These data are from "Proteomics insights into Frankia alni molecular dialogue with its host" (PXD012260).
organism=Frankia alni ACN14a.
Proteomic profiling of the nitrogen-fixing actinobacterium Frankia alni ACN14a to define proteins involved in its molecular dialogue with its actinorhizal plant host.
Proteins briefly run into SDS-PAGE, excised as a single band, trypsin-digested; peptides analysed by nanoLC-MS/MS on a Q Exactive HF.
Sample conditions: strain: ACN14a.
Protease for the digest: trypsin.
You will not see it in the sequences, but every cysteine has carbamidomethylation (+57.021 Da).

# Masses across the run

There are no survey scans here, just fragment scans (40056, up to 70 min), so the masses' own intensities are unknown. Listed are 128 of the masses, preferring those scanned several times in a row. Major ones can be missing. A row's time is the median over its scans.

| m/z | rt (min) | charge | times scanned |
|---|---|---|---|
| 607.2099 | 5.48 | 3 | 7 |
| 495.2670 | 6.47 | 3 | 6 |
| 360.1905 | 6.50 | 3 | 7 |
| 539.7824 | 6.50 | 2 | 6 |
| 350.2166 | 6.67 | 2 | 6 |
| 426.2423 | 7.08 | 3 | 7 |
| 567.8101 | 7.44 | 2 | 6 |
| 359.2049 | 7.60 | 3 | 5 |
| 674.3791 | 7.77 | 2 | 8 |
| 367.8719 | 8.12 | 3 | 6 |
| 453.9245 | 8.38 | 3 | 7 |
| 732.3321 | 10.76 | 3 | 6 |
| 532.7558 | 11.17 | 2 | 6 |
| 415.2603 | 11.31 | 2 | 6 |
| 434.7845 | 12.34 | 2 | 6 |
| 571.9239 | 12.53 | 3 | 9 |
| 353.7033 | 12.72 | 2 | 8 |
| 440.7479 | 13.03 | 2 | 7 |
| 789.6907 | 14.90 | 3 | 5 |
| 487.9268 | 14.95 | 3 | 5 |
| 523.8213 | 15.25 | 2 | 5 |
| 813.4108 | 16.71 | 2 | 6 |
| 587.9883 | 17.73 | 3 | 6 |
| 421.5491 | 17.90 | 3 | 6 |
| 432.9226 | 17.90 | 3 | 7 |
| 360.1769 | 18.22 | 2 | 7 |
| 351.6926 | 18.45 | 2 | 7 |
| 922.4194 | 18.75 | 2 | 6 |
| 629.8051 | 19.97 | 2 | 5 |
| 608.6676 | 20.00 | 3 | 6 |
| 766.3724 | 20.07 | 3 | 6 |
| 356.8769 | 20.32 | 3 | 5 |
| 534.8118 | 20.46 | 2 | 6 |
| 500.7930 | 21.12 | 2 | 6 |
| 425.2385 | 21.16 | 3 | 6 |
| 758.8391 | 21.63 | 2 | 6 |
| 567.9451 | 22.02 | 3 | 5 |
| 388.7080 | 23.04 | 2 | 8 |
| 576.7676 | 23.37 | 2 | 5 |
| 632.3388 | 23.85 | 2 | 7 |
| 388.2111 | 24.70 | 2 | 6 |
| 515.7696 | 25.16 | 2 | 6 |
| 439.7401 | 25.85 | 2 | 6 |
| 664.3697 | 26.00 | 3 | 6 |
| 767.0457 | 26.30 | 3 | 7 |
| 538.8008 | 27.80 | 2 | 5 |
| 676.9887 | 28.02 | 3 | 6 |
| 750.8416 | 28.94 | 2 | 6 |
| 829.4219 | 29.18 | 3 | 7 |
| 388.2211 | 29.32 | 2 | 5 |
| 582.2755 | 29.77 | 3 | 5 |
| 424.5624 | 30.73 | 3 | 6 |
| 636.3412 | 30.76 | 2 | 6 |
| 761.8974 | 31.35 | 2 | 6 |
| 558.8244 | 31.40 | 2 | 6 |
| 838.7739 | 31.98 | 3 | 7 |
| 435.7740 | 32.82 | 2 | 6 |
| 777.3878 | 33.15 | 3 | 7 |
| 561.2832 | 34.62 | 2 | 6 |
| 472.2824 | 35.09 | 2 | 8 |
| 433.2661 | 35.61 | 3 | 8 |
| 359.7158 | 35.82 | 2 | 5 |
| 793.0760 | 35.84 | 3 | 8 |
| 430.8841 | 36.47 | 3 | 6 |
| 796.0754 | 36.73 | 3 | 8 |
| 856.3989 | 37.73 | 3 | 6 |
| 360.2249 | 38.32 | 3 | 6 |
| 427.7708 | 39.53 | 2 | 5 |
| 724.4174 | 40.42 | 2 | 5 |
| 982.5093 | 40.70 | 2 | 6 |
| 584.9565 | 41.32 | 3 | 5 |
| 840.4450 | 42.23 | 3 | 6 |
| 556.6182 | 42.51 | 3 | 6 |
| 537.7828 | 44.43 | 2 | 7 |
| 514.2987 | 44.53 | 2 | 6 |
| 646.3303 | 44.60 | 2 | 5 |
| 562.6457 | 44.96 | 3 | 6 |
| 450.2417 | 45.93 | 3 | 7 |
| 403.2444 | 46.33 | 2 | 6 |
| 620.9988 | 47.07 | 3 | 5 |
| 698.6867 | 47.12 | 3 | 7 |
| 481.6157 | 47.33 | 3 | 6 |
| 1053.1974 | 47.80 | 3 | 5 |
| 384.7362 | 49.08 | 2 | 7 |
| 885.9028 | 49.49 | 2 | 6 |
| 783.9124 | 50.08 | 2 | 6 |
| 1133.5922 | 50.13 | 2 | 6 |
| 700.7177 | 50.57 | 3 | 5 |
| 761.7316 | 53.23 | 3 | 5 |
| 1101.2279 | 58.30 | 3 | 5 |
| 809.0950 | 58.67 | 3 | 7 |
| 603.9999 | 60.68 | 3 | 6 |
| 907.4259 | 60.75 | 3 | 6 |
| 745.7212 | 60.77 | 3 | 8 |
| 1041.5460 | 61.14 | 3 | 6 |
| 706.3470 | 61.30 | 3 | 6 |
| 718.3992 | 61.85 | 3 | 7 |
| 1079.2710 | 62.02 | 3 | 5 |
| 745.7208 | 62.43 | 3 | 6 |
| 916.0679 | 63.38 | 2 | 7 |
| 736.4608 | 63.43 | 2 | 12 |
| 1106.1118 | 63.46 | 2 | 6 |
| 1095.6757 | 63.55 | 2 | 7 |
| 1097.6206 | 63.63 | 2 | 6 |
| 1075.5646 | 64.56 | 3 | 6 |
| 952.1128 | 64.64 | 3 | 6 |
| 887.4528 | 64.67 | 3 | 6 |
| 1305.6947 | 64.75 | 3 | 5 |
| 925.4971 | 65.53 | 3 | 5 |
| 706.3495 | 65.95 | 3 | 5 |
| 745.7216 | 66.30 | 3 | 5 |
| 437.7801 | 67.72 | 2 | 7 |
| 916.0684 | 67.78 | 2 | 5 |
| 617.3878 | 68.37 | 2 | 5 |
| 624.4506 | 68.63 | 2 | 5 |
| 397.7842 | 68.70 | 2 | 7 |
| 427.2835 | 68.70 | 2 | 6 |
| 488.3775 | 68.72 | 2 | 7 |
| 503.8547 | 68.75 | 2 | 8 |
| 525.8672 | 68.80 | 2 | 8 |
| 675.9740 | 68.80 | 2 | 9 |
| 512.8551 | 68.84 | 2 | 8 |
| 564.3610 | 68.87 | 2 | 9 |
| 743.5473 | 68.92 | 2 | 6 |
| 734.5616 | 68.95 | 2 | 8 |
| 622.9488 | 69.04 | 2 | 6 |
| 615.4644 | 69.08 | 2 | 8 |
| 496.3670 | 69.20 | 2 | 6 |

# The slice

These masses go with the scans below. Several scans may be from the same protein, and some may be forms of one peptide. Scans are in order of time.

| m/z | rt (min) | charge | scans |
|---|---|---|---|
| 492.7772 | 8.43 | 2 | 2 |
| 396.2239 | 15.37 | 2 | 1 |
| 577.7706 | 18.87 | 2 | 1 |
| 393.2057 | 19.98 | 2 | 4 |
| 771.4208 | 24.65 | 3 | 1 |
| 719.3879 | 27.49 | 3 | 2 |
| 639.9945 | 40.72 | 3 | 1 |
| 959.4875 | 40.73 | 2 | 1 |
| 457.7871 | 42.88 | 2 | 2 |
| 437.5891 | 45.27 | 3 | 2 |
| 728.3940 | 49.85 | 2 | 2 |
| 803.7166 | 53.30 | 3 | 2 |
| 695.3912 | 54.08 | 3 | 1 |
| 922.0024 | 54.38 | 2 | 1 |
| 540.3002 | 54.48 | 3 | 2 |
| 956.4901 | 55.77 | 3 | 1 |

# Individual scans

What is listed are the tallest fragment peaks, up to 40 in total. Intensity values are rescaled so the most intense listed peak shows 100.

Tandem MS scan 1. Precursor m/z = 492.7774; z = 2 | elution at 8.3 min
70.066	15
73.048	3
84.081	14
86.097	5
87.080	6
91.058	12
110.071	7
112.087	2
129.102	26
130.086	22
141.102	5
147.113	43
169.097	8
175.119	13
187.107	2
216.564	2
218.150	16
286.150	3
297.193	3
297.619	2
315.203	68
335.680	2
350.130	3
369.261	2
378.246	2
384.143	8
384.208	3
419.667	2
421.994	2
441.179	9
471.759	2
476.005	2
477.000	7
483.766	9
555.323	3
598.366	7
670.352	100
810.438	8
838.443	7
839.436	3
Matched peaks:
147.113 y1
218.150 y2
315.203 y3
369.261 b3
555.323 b5
670.352 b6
335.680 b6^2
384.208 b7^2
838.443 b8
129.102 y1-18
130.086 y1-17
297.193 y3-18
141.102 internal-PA-28
169.097 internal-PA
70.066 Imm-P
84.081 Imm-K-17
86.097 Imm-L/I
112.087 Imm-R-17
Proposed peptide: IVRGEDPAK - 0.99
Source protein: Sugar transporter sugar binding protein (FRAAL0960, Q0RS39)

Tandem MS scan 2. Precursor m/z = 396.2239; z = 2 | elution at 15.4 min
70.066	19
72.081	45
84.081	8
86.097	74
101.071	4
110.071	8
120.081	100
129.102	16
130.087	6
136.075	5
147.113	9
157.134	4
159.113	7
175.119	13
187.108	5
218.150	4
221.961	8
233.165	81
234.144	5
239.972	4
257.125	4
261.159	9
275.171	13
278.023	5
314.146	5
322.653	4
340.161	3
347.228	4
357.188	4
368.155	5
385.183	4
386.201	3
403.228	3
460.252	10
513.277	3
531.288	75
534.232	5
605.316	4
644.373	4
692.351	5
Matched peaks:
147.113 y1
218.150 y2
275.171 y3
403.228 y4
460.252 y5
531.288 y6
644.373 y7
261.159 b2
129.102 y1-18
130.087 y1-17
386.201 y4-17
233.165 a2
257.125 internal-AGQ
314.146 internal-AGQG
84.081 Imm-K-17
86.097 Imm-L/I
101.071 Imm-Q
120.081 Imm-F
Proposed peptide: FIAGQGAK - 0.99
Source protein: Sugar transporter sugar binding protein (FRAAL0960, Q0RS39)

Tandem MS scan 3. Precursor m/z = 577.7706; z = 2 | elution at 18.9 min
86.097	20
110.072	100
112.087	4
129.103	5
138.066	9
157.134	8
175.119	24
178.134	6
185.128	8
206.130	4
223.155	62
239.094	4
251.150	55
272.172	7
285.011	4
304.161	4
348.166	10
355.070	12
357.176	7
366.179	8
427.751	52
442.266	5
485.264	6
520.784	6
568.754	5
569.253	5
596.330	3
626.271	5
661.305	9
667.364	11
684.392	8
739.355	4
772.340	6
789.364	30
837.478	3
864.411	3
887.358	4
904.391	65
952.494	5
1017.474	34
Matched peaks:
175.119 y1
304.161 y2
661.305 y5
789.364 y6
904.391 y7
1017.474 y8
251.150 b2
366.179 b3
772.340 y6-17
887.358 y7-17
348.166 b3-18
223.155 a2
569.253 precursor-17^2
357.176 internal-LDQ
86.097 Imm-L/I
110.072 Imm-H
112.087 Imm-R-17
Proposed peptide: HLDQGNWER - 0.99
Source protein: SnoaL-like domain-containing protein (FRAAL1386, Q0RQX8)

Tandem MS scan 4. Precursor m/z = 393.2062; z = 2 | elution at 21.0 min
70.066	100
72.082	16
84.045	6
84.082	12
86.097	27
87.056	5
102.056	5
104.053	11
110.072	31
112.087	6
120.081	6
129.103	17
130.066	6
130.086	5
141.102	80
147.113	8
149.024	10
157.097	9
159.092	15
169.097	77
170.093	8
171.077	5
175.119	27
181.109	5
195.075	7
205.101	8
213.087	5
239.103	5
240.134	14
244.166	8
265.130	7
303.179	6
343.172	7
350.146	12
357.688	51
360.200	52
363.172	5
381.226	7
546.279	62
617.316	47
Matched peaks:
175.119 y1
303.179 y3
360.200 y4
546.279 y5
617.316 y6
357.688 y7^2
169.097 b2
240.134 b3
343.172 y4-17
265.130 y5-17^2
141.102 a2
70.066 Imm-P
112.087 Imm-R-17
159.092 Imm-W
Proposed peptide: APAWGGAR - 0.99
Source protein: Sugar transporter sugar binding protein (FRAAL0960, Q0RS39)

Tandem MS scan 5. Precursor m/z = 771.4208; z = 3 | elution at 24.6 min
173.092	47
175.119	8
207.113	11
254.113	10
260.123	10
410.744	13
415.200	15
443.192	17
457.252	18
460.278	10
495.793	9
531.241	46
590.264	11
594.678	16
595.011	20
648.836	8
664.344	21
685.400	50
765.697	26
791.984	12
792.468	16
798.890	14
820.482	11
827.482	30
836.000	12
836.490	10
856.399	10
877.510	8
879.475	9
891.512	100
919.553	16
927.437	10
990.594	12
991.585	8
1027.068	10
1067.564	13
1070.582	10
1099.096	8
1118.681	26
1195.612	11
Matched peaks:
173.092 y2
260.123 y3
531.241 y6
457.252 b4
820.482 b7
410.744 b7^2
919.553 b8
460.278 b8^2
990.594 b9
495.793 b9^2
1118.681 b10
827.482 b17^2
891.512 b18^2
1027.068 b21^2
1070.582 b22^2
1099.096 b23^2
Proposed peptide: RKGDLHLVAKPPAAGAAQPSSSGP - 0.90
Source protein: SnoaL-like domain-containing protein (FRAAL1386, Q0RQX8)

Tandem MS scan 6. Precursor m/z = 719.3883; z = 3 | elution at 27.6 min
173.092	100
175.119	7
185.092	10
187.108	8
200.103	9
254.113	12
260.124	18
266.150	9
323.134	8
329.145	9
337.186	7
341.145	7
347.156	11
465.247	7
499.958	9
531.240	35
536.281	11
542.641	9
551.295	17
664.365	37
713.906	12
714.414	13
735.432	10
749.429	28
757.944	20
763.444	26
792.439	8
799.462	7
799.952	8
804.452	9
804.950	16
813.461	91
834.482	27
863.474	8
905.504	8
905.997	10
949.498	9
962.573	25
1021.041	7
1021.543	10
Against scan 5, the neutral mass is about 156.10 Da lighter. The peaks in common include that scan's y2, y3 and y6. Shifted by that mass, divided by the ion's charge: that scan's b8 to 763.444 (b7 here), b9 to 834.482 (b8 here), b10 to 962.573 (b9 here), b17^2 to 749.429 (b16^2 here), b18^2 to 813.461 (b17^2 here).
Matched peaks:
173.092 y2
260.124 y3
347.156 y4
531.240 y6
551.295 b5
763.444 b7
834.482 b8
962.573 b9
713.906 b15^2
749.429 b16^2
813.461 b17^2
905.504 b19^2
1021.041 b22^2
329.145 y4-18
804.452 b17-18^2
804.950 b17-17^2
185.092 internal-PS
200.103 internal-AQ
266.150 internal-PPA
337.186 internal-PPAA
465.247 internal-PPAAGA
714.414 b15^2 M+1
1021.543 b22^2 M+1
Proposed peptide: KGDLHLVAKPPAAGAAQPSSSGP - 0.99
Source protein: SnoaL-like domain-containing protein (FRAAL1386, Q0RQX8)

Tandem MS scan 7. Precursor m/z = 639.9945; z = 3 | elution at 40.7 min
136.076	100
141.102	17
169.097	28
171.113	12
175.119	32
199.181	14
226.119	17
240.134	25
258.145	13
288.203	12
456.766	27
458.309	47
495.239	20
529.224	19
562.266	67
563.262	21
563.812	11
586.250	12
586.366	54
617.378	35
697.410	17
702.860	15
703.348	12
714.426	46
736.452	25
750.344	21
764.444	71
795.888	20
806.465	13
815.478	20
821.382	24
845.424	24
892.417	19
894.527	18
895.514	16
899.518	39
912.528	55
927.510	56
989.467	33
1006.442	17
Matched peaks:
175.119 y1
288.203 y2
458.309 y4
586.366 y5
714.426 y6
815.478 y7
912.528 y8
456.766 y8^2
258.145 b3
703.348 b7
1006.442 b10
240.134 b3-18
171.113 internal-GL
226.119 internal-PQ
529.224 internal-PQSTD
136.076 Imm-Y
Proposed peptide: VGTYGPQSTDPTQQGLLR - 0.99
Source protein: Sugar transporter sugar binding protein (FRAAL0960, Q0RS39)
Looks chimeric with: RVVVYFYPAASTPGCTK, 3+, precursor 639.33. Ions: y5 562.266, b5 617.378, y7 750.344, b6 764.444, y8 821.382, y9 892.417, b7 927.510, y10 989.467

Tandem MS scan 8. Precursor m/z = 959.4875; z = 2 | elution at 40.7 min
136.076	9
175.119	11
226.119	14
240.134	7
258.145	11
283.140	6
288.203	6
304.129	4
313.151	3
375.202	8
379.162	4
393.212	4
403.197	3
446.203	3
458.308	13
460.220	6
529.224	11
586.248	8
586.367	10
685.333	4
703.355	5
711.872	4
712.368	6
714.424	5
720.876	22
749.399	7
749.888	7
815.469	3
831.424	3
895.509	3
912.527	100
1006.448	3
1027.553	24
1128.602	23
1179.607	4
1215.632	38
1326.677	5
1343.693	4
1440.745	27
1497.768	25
Same neutral mass as scan 7, in a different charge state and at about the same time. Recurring here: that scan's b10, y1, y2, y4, y5, y6, y7 and y8.
Matched peaks:
175.119 y1
288.203 y2
458.308 y4
586.367 y5
714.424 y6
815.469 y7
912.527 y8
1027.553 y9
1128.602 y10
1215.632 y11
1343.693 y12
1440.745 y13
720.876 y13^2
1497.768 y14
258.145 b3
1006.448 b10
1326.677 y12-17
711.872 y13-18^2
712.368 y13-17^2
240.134 b3-18
403.197 b4-18
460.220 b5-18
685.333 b7-18
226.119 internal-PQ
283.140 internal-GPQ
313.151 internal-PQS
379.162 internal-GTYG
446.203 internal-YGPQ
529.224 internal-PQSTD
136.076 Imm-Y
Proposed peptide: VGTYGPQSTDPTQQGLLR - 0.99
Source protein: Sugar transporter sugar binding protein (FRAAL0960, Q0RS39)

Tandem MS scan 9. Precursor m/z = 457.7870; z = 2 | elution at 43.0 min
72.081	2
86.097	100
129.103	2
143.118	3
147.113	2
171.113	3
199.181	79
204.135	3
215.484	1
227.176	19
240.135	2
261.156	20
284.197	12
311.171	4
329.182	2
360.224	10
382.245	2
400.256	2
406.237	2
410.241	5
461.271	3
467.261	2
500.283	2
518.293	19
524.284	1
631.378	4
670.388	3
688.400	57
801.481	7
Matched peaks:
147.113 y1
204.135 y2
261.156 y3
360.224 y4
461.271 y5
518.293 y6
631.378 y7
688.400 y8
801.481 y9
227.176 b2
284.197 b3
129.103 y1-18
500.283 y6-18
670.388 y8-18
199.181 a2
143.118 internal-LG-28
171.113 internal-LG
329.182 internal-GLGT
72.081 Imm-V
86.097 Imm-L/I
Proposed peptide: LLGLGTVGGK - 0.99
Source protein: Sugar transporter sugar binding protein (FRAAL0960, Q0RS39)

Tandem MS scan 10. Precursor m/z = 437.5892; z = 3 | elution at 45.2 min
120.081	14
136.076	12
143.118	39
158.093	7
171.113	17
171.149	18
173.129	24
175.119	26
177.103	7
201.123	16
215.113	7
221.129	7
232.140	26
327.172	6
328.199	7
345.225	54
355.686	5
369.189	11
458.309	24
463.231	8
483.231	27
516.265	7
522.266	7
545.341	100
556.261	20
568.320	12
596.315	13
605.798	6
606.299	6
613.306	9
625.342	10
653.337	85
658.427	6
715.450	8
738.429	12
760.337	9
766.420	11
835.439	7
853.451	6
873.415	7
Matched peaks:
175.119 y1
232.140 y2
345.225 y3
458.309 y4
545.341 y5
658.427 y6
715.450 y7
369.189 b3
483.231 b5
596.315 b6
653.337 b7
327.172 b7^2
766.420 b8
853.451 b9
158.093 y1-17
215.113 y2-17
328.199 y3-17
835.439 b9-18
568.320 a6
625.342 a7
738.429 a8
143.118 internal-GL-28
171.113 internal-GL
173.129 internal-IS-28
201.123 internal-IS
Proposed peptide: RPDGGLGISLLGR - 0.99
Source protein: SnoaL-like domain-containing protein (FRAAL1386, Q0RQX8)

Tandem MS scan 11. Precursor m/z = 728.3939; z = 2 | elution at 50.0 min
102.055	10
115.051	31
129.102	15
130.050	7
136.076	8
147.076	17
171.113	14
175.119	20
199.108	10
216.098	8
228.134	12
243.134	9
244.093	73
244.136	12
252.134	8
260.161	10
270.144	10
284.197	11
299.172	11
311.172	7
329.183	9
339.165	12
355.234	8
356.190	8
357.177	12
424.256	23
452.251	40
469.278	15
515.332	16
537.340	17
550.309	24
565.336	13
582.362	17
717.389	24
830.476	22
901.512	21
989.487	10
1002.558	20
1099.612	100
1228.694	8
Matched peaks:
175.119 y1
515.332 y4
717.389 y6
830.476 y7
901.512 y8
1002.558 y9
1099.612 y10
550.309 y10^2
115.051 b2
244.093 b3
357.177 b4
339.165 b4-18
216.098 a3
329.183 a4
171.113 internal-PT-28
199.108 internal-PT
228.134 internal-QV
243.134 internal-EL
252.134 internal-PTA-18
270.144 internal-PTA
102.055 Imm-E
Proposed peptide: GGELPTALSDQVLR - 0.99
Source protein: Sugar transporter sugar binding protein (FRAAL0960, Q0RS39)

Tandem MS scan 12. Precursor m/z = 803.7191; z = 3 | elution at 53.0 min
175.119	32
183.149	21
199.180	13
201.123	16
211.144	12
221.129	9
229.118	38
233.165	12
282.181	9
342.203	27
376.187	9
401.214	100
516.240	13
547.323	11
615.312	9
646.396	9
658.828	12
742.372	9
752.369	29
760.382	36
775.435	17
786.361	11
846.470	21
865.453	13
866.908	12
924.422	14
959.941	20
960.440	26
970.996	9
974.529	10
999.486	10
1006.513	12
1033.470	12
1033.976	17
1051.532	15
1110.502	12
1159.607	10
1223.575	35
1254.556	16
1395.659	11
Matched peaks: nothing assigned
Proposed peptide: not identified
Several fragments fit a peptide of similar m/z: TFTTELLAGDQAGQQAEVTATVR, 3+, precursor 803.08. Ions: y1 175.119, y5 547.323, y7 775.435, y8 846.470, y9 974.529, y11 1159.607

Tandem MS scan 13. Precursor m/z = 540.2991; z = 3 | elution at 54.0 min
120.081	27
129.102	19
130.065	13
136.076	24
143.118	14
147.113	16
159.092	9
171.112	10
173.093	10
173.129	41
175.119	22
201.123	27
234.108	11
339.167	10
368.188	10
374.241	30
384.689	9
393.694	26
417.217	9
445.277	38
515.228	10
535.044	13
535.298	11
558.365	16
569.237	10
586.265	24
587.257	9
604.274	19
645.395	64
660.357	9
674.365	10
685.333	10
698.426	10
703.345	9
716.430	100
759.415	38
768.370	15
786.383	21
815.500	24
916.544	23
Matched peaks:
147.113 y1
374.241 y4
445.277 y5
558.365 y6
645.395 y7
716.430 y8
815.500 y9
916.544 y10
604.274 b6
703.345 b7
129.102 y1-18
698.426 y8-18
515.228 b5-18
586.265 b6-18
685.333 b7-18
786.383 b8-18
143.118 internal-AV-28
171.112 internal-AV
173.093 internal-TA
173.129 internal-VT-28
201.123 internal-VT
Proposed peptide: QTAMTAVTVASLAGGLK - 0.99
Source protein: Sugar transporter sugar binding protein (FRAAL0960, Q0RS39)

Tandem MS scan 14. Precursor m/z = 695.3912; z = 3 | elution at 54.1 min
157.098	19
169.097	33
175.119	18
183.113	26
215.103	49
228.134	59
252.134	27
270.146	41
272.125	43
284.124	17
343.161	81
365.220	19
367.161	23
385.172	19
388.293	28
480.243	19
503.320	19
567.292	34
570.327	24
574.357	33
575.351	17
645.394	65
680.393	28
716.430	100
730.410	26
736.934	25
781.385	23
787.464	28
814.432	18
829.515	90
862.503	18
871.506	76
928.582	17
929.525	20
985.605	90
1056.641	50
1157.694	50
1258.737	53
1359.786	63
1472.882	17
Matched peaks:
388.293 y3
503.320 y4
574.357 y5
645.394 y6
716.430 y7
829.515 y8
928.582 y9
985.605 y10
1056.641 y11
1157.694 y12
1258.737 y13
1359.786 y14
680.393 y14^2
1472.882 y15
736.934 y15^2
787.464 y16^2
871.506 y18^2
228.134 b3
343.161 b4
862.503 y18-18^2
157.098 internal-GV
169.097 internal-PA
215.103 internal-VD
252.134 internal-PAT-18
270.146 internal-PAT
272.125 internal-GVD
284.124 internal-DPA
385.172 internal-DPAT
Proposed peptide: AGVDPATLTTTAGVLAAADKIK - 0.99
Source protein: Sugar transporter sugar binding protein (FRAAL0960, Q0RS39)

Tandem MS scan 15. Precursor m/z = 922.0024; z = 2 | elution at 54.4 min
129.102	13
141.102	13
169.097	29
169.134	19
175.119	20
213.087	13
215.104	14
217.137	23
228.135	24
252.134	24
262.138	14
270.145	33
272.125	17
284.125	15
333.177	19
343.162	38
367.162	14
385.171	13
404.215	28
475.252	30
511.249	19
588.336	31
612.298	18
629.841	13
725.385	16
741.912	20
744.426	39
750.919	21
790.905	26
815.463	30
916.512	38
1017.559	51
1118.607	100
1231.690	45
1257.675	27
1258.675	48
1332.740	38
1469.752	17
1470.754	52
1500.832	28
Relative to scan 14, this peptide measures about 241.16 Da lighter. Shared peaks include scan 14's b3 and b4. Shifted by that mass: that scan's y10 to 744.426 (y8 here), y11 to 815.463 (y9 here), y12 to 916.512 (y10 here), y13 to 1017.559 (y11 here), y14 to 1118.607 (y12 here).
Matched peaks:
262.138 y2
333.177 y3
404.215 y4
475.252 y5
588.336 y6
744.426 y8
815.463 y9
916.512 y10
1017.559 y11
1118.607 y12
1231.690 y13
1332.740 y14
1500.832 y16
750.919 y16^2
228.135 b3
343.162 b4
511.249 b6
612.298 b7
725.385 b8
129.102 y1-18
741.912 y16-18^2
141.102 internal-PA-28
169.097 internal-PA
213.087 internal-DP
215.104 internal-VD
252.134 internal-PAT-18
270.145 internal-PAT
272.125 internal-GVD
284.125 internal-DPA
385.171 internal-DPAT
Proposed peptide: AGVDPATLTTTAGVLAAADK - 0.90
Source protein: Sugar transporter sugar binding protein (FRAAL0960, Q0RS39)

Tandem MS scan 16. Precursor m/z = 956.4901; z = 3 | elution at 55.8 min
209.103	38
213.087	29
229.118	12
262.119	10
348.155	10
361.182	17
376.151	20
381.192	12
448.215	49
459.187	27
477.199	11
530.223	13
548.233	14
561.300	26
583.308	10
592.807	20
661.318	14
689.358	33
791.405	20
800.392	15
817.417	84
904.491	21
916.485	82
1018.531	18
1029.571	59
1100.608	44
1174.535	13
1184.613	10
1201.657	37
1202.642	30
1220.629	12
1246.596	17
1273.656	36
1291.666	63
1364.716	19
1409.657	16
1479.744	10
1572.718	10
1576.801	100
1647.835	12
Matched peaks:
361.182 y3
448.215 y4
561.300 y5
689.358 y6
817.417 y7
916.485 y8
1029.571 y9
1100.608 y10
1201.657 y11
1364.716 y12
1479.744 y13
1576.801 y14
1647.835 y15
209.103 b2
791.405 b8
904.491 b9
1018.531 b10
1220.629 b12
1291.666 b13
800.392 y7-17
1273.656 b13-18
213.087 internal-PD
229.118 internal-DL
376.151 internal-PDY
477.199 internal-PDYT
548.233 internal-PDYTA
583.308 internal-PGLTVD
661.318 internal-PDYTAL
Proposed peptide: AHPGLTVDLNTTAPDYTALVQQISADR - 0.99
Source protein: Sugar transporter sugar binding protein (FRAAL0960, Q0RS39)

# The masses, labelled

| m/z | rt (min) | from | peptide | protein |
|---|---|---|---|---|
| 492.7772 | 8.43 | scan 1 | IVRGEDPAK | Sugar transporter sugar binding protein (Q0RS39) |
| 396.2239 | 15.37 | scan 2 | FIAGQGAK | Sugar transporter sugar binding protein (Q0RS39) |
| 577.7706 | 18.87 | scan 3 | HLDQGNWER | SnoaL-like domain-containing protein (Q0RQX8) |
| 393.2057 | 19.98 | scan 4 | APAWGGAR | Sugar transporter sugar binding protein (Q0RS39) |
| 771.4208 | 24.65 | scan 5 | RKGDLHLVAKPPAAGAAQPSSSGP | SnoaL-like domain-containing protein (Q0RQX8) |
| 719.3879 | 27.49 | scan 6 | KGDLHLVAKPPAAGAAQPSSSGP | SnoaL-like domain-containing protein (Q0RQX8) |
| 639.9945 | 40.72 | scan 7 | VGTYGPQSTDPTQQGLLR | Sugar transporter sugar binding protein (Q0RS39) |
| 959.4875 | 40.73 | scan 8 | VGTYGPQSTDPTQQGLLR | Sugar transporter sugar binding protein (Q0RS39) |
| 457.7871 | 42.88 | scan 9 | LLGLGTVGGK | Sugar transporter sugar binding protein (Q0RS39) |
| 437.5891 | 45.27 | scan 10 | RPDGGLGISLLGR | SnoaL-like domain-containing protein (Q0RQX8) |
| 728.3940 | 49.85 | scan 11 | GGELPTALSDQVLR | Sugar transporter sugar binding protein (Q0RS39) |
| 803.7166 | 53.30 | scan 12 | no label | - |
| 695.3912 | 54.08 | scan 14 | AGVDPATLTTTAGVLAAADKIK | Sugar transporter sugar binding protein (Q0RS39) |
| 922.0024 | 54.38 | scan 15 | AGVDPATLTTTAGVLAAADK | Sugar transporter sugar binding protein (Q0RS39) |
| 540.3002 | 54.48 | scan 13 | QTAMTAVTVASLAGGLK | Sugar transporter sugar binding protein (Q0RS39) |
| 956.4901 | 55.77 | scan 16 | AHPGLTVDLNTTAPDYTALVQQISADR | Sugar transporter sugar binding protein (Q0RS39) |

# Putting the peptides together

- Scans 1, 2, 4, 7, 8, 9, 11, 13, 14, 15 and 16: 10 peptides of Sugar transporter sugar binding protein (FRAAL0960, Q0RS39). These scans cover residues 89-115, 156-165, 188-209, 266-283, 289-313 and 408-438 of its 452 residues.
- Scans 3, 5, 6 and 10: 4 peptides of SnoaL-like domain-containing protein (FRAAL1386, Q0RQX8). These scans cover residues 8-16, 84-96 and 113-136 of its 136 residues.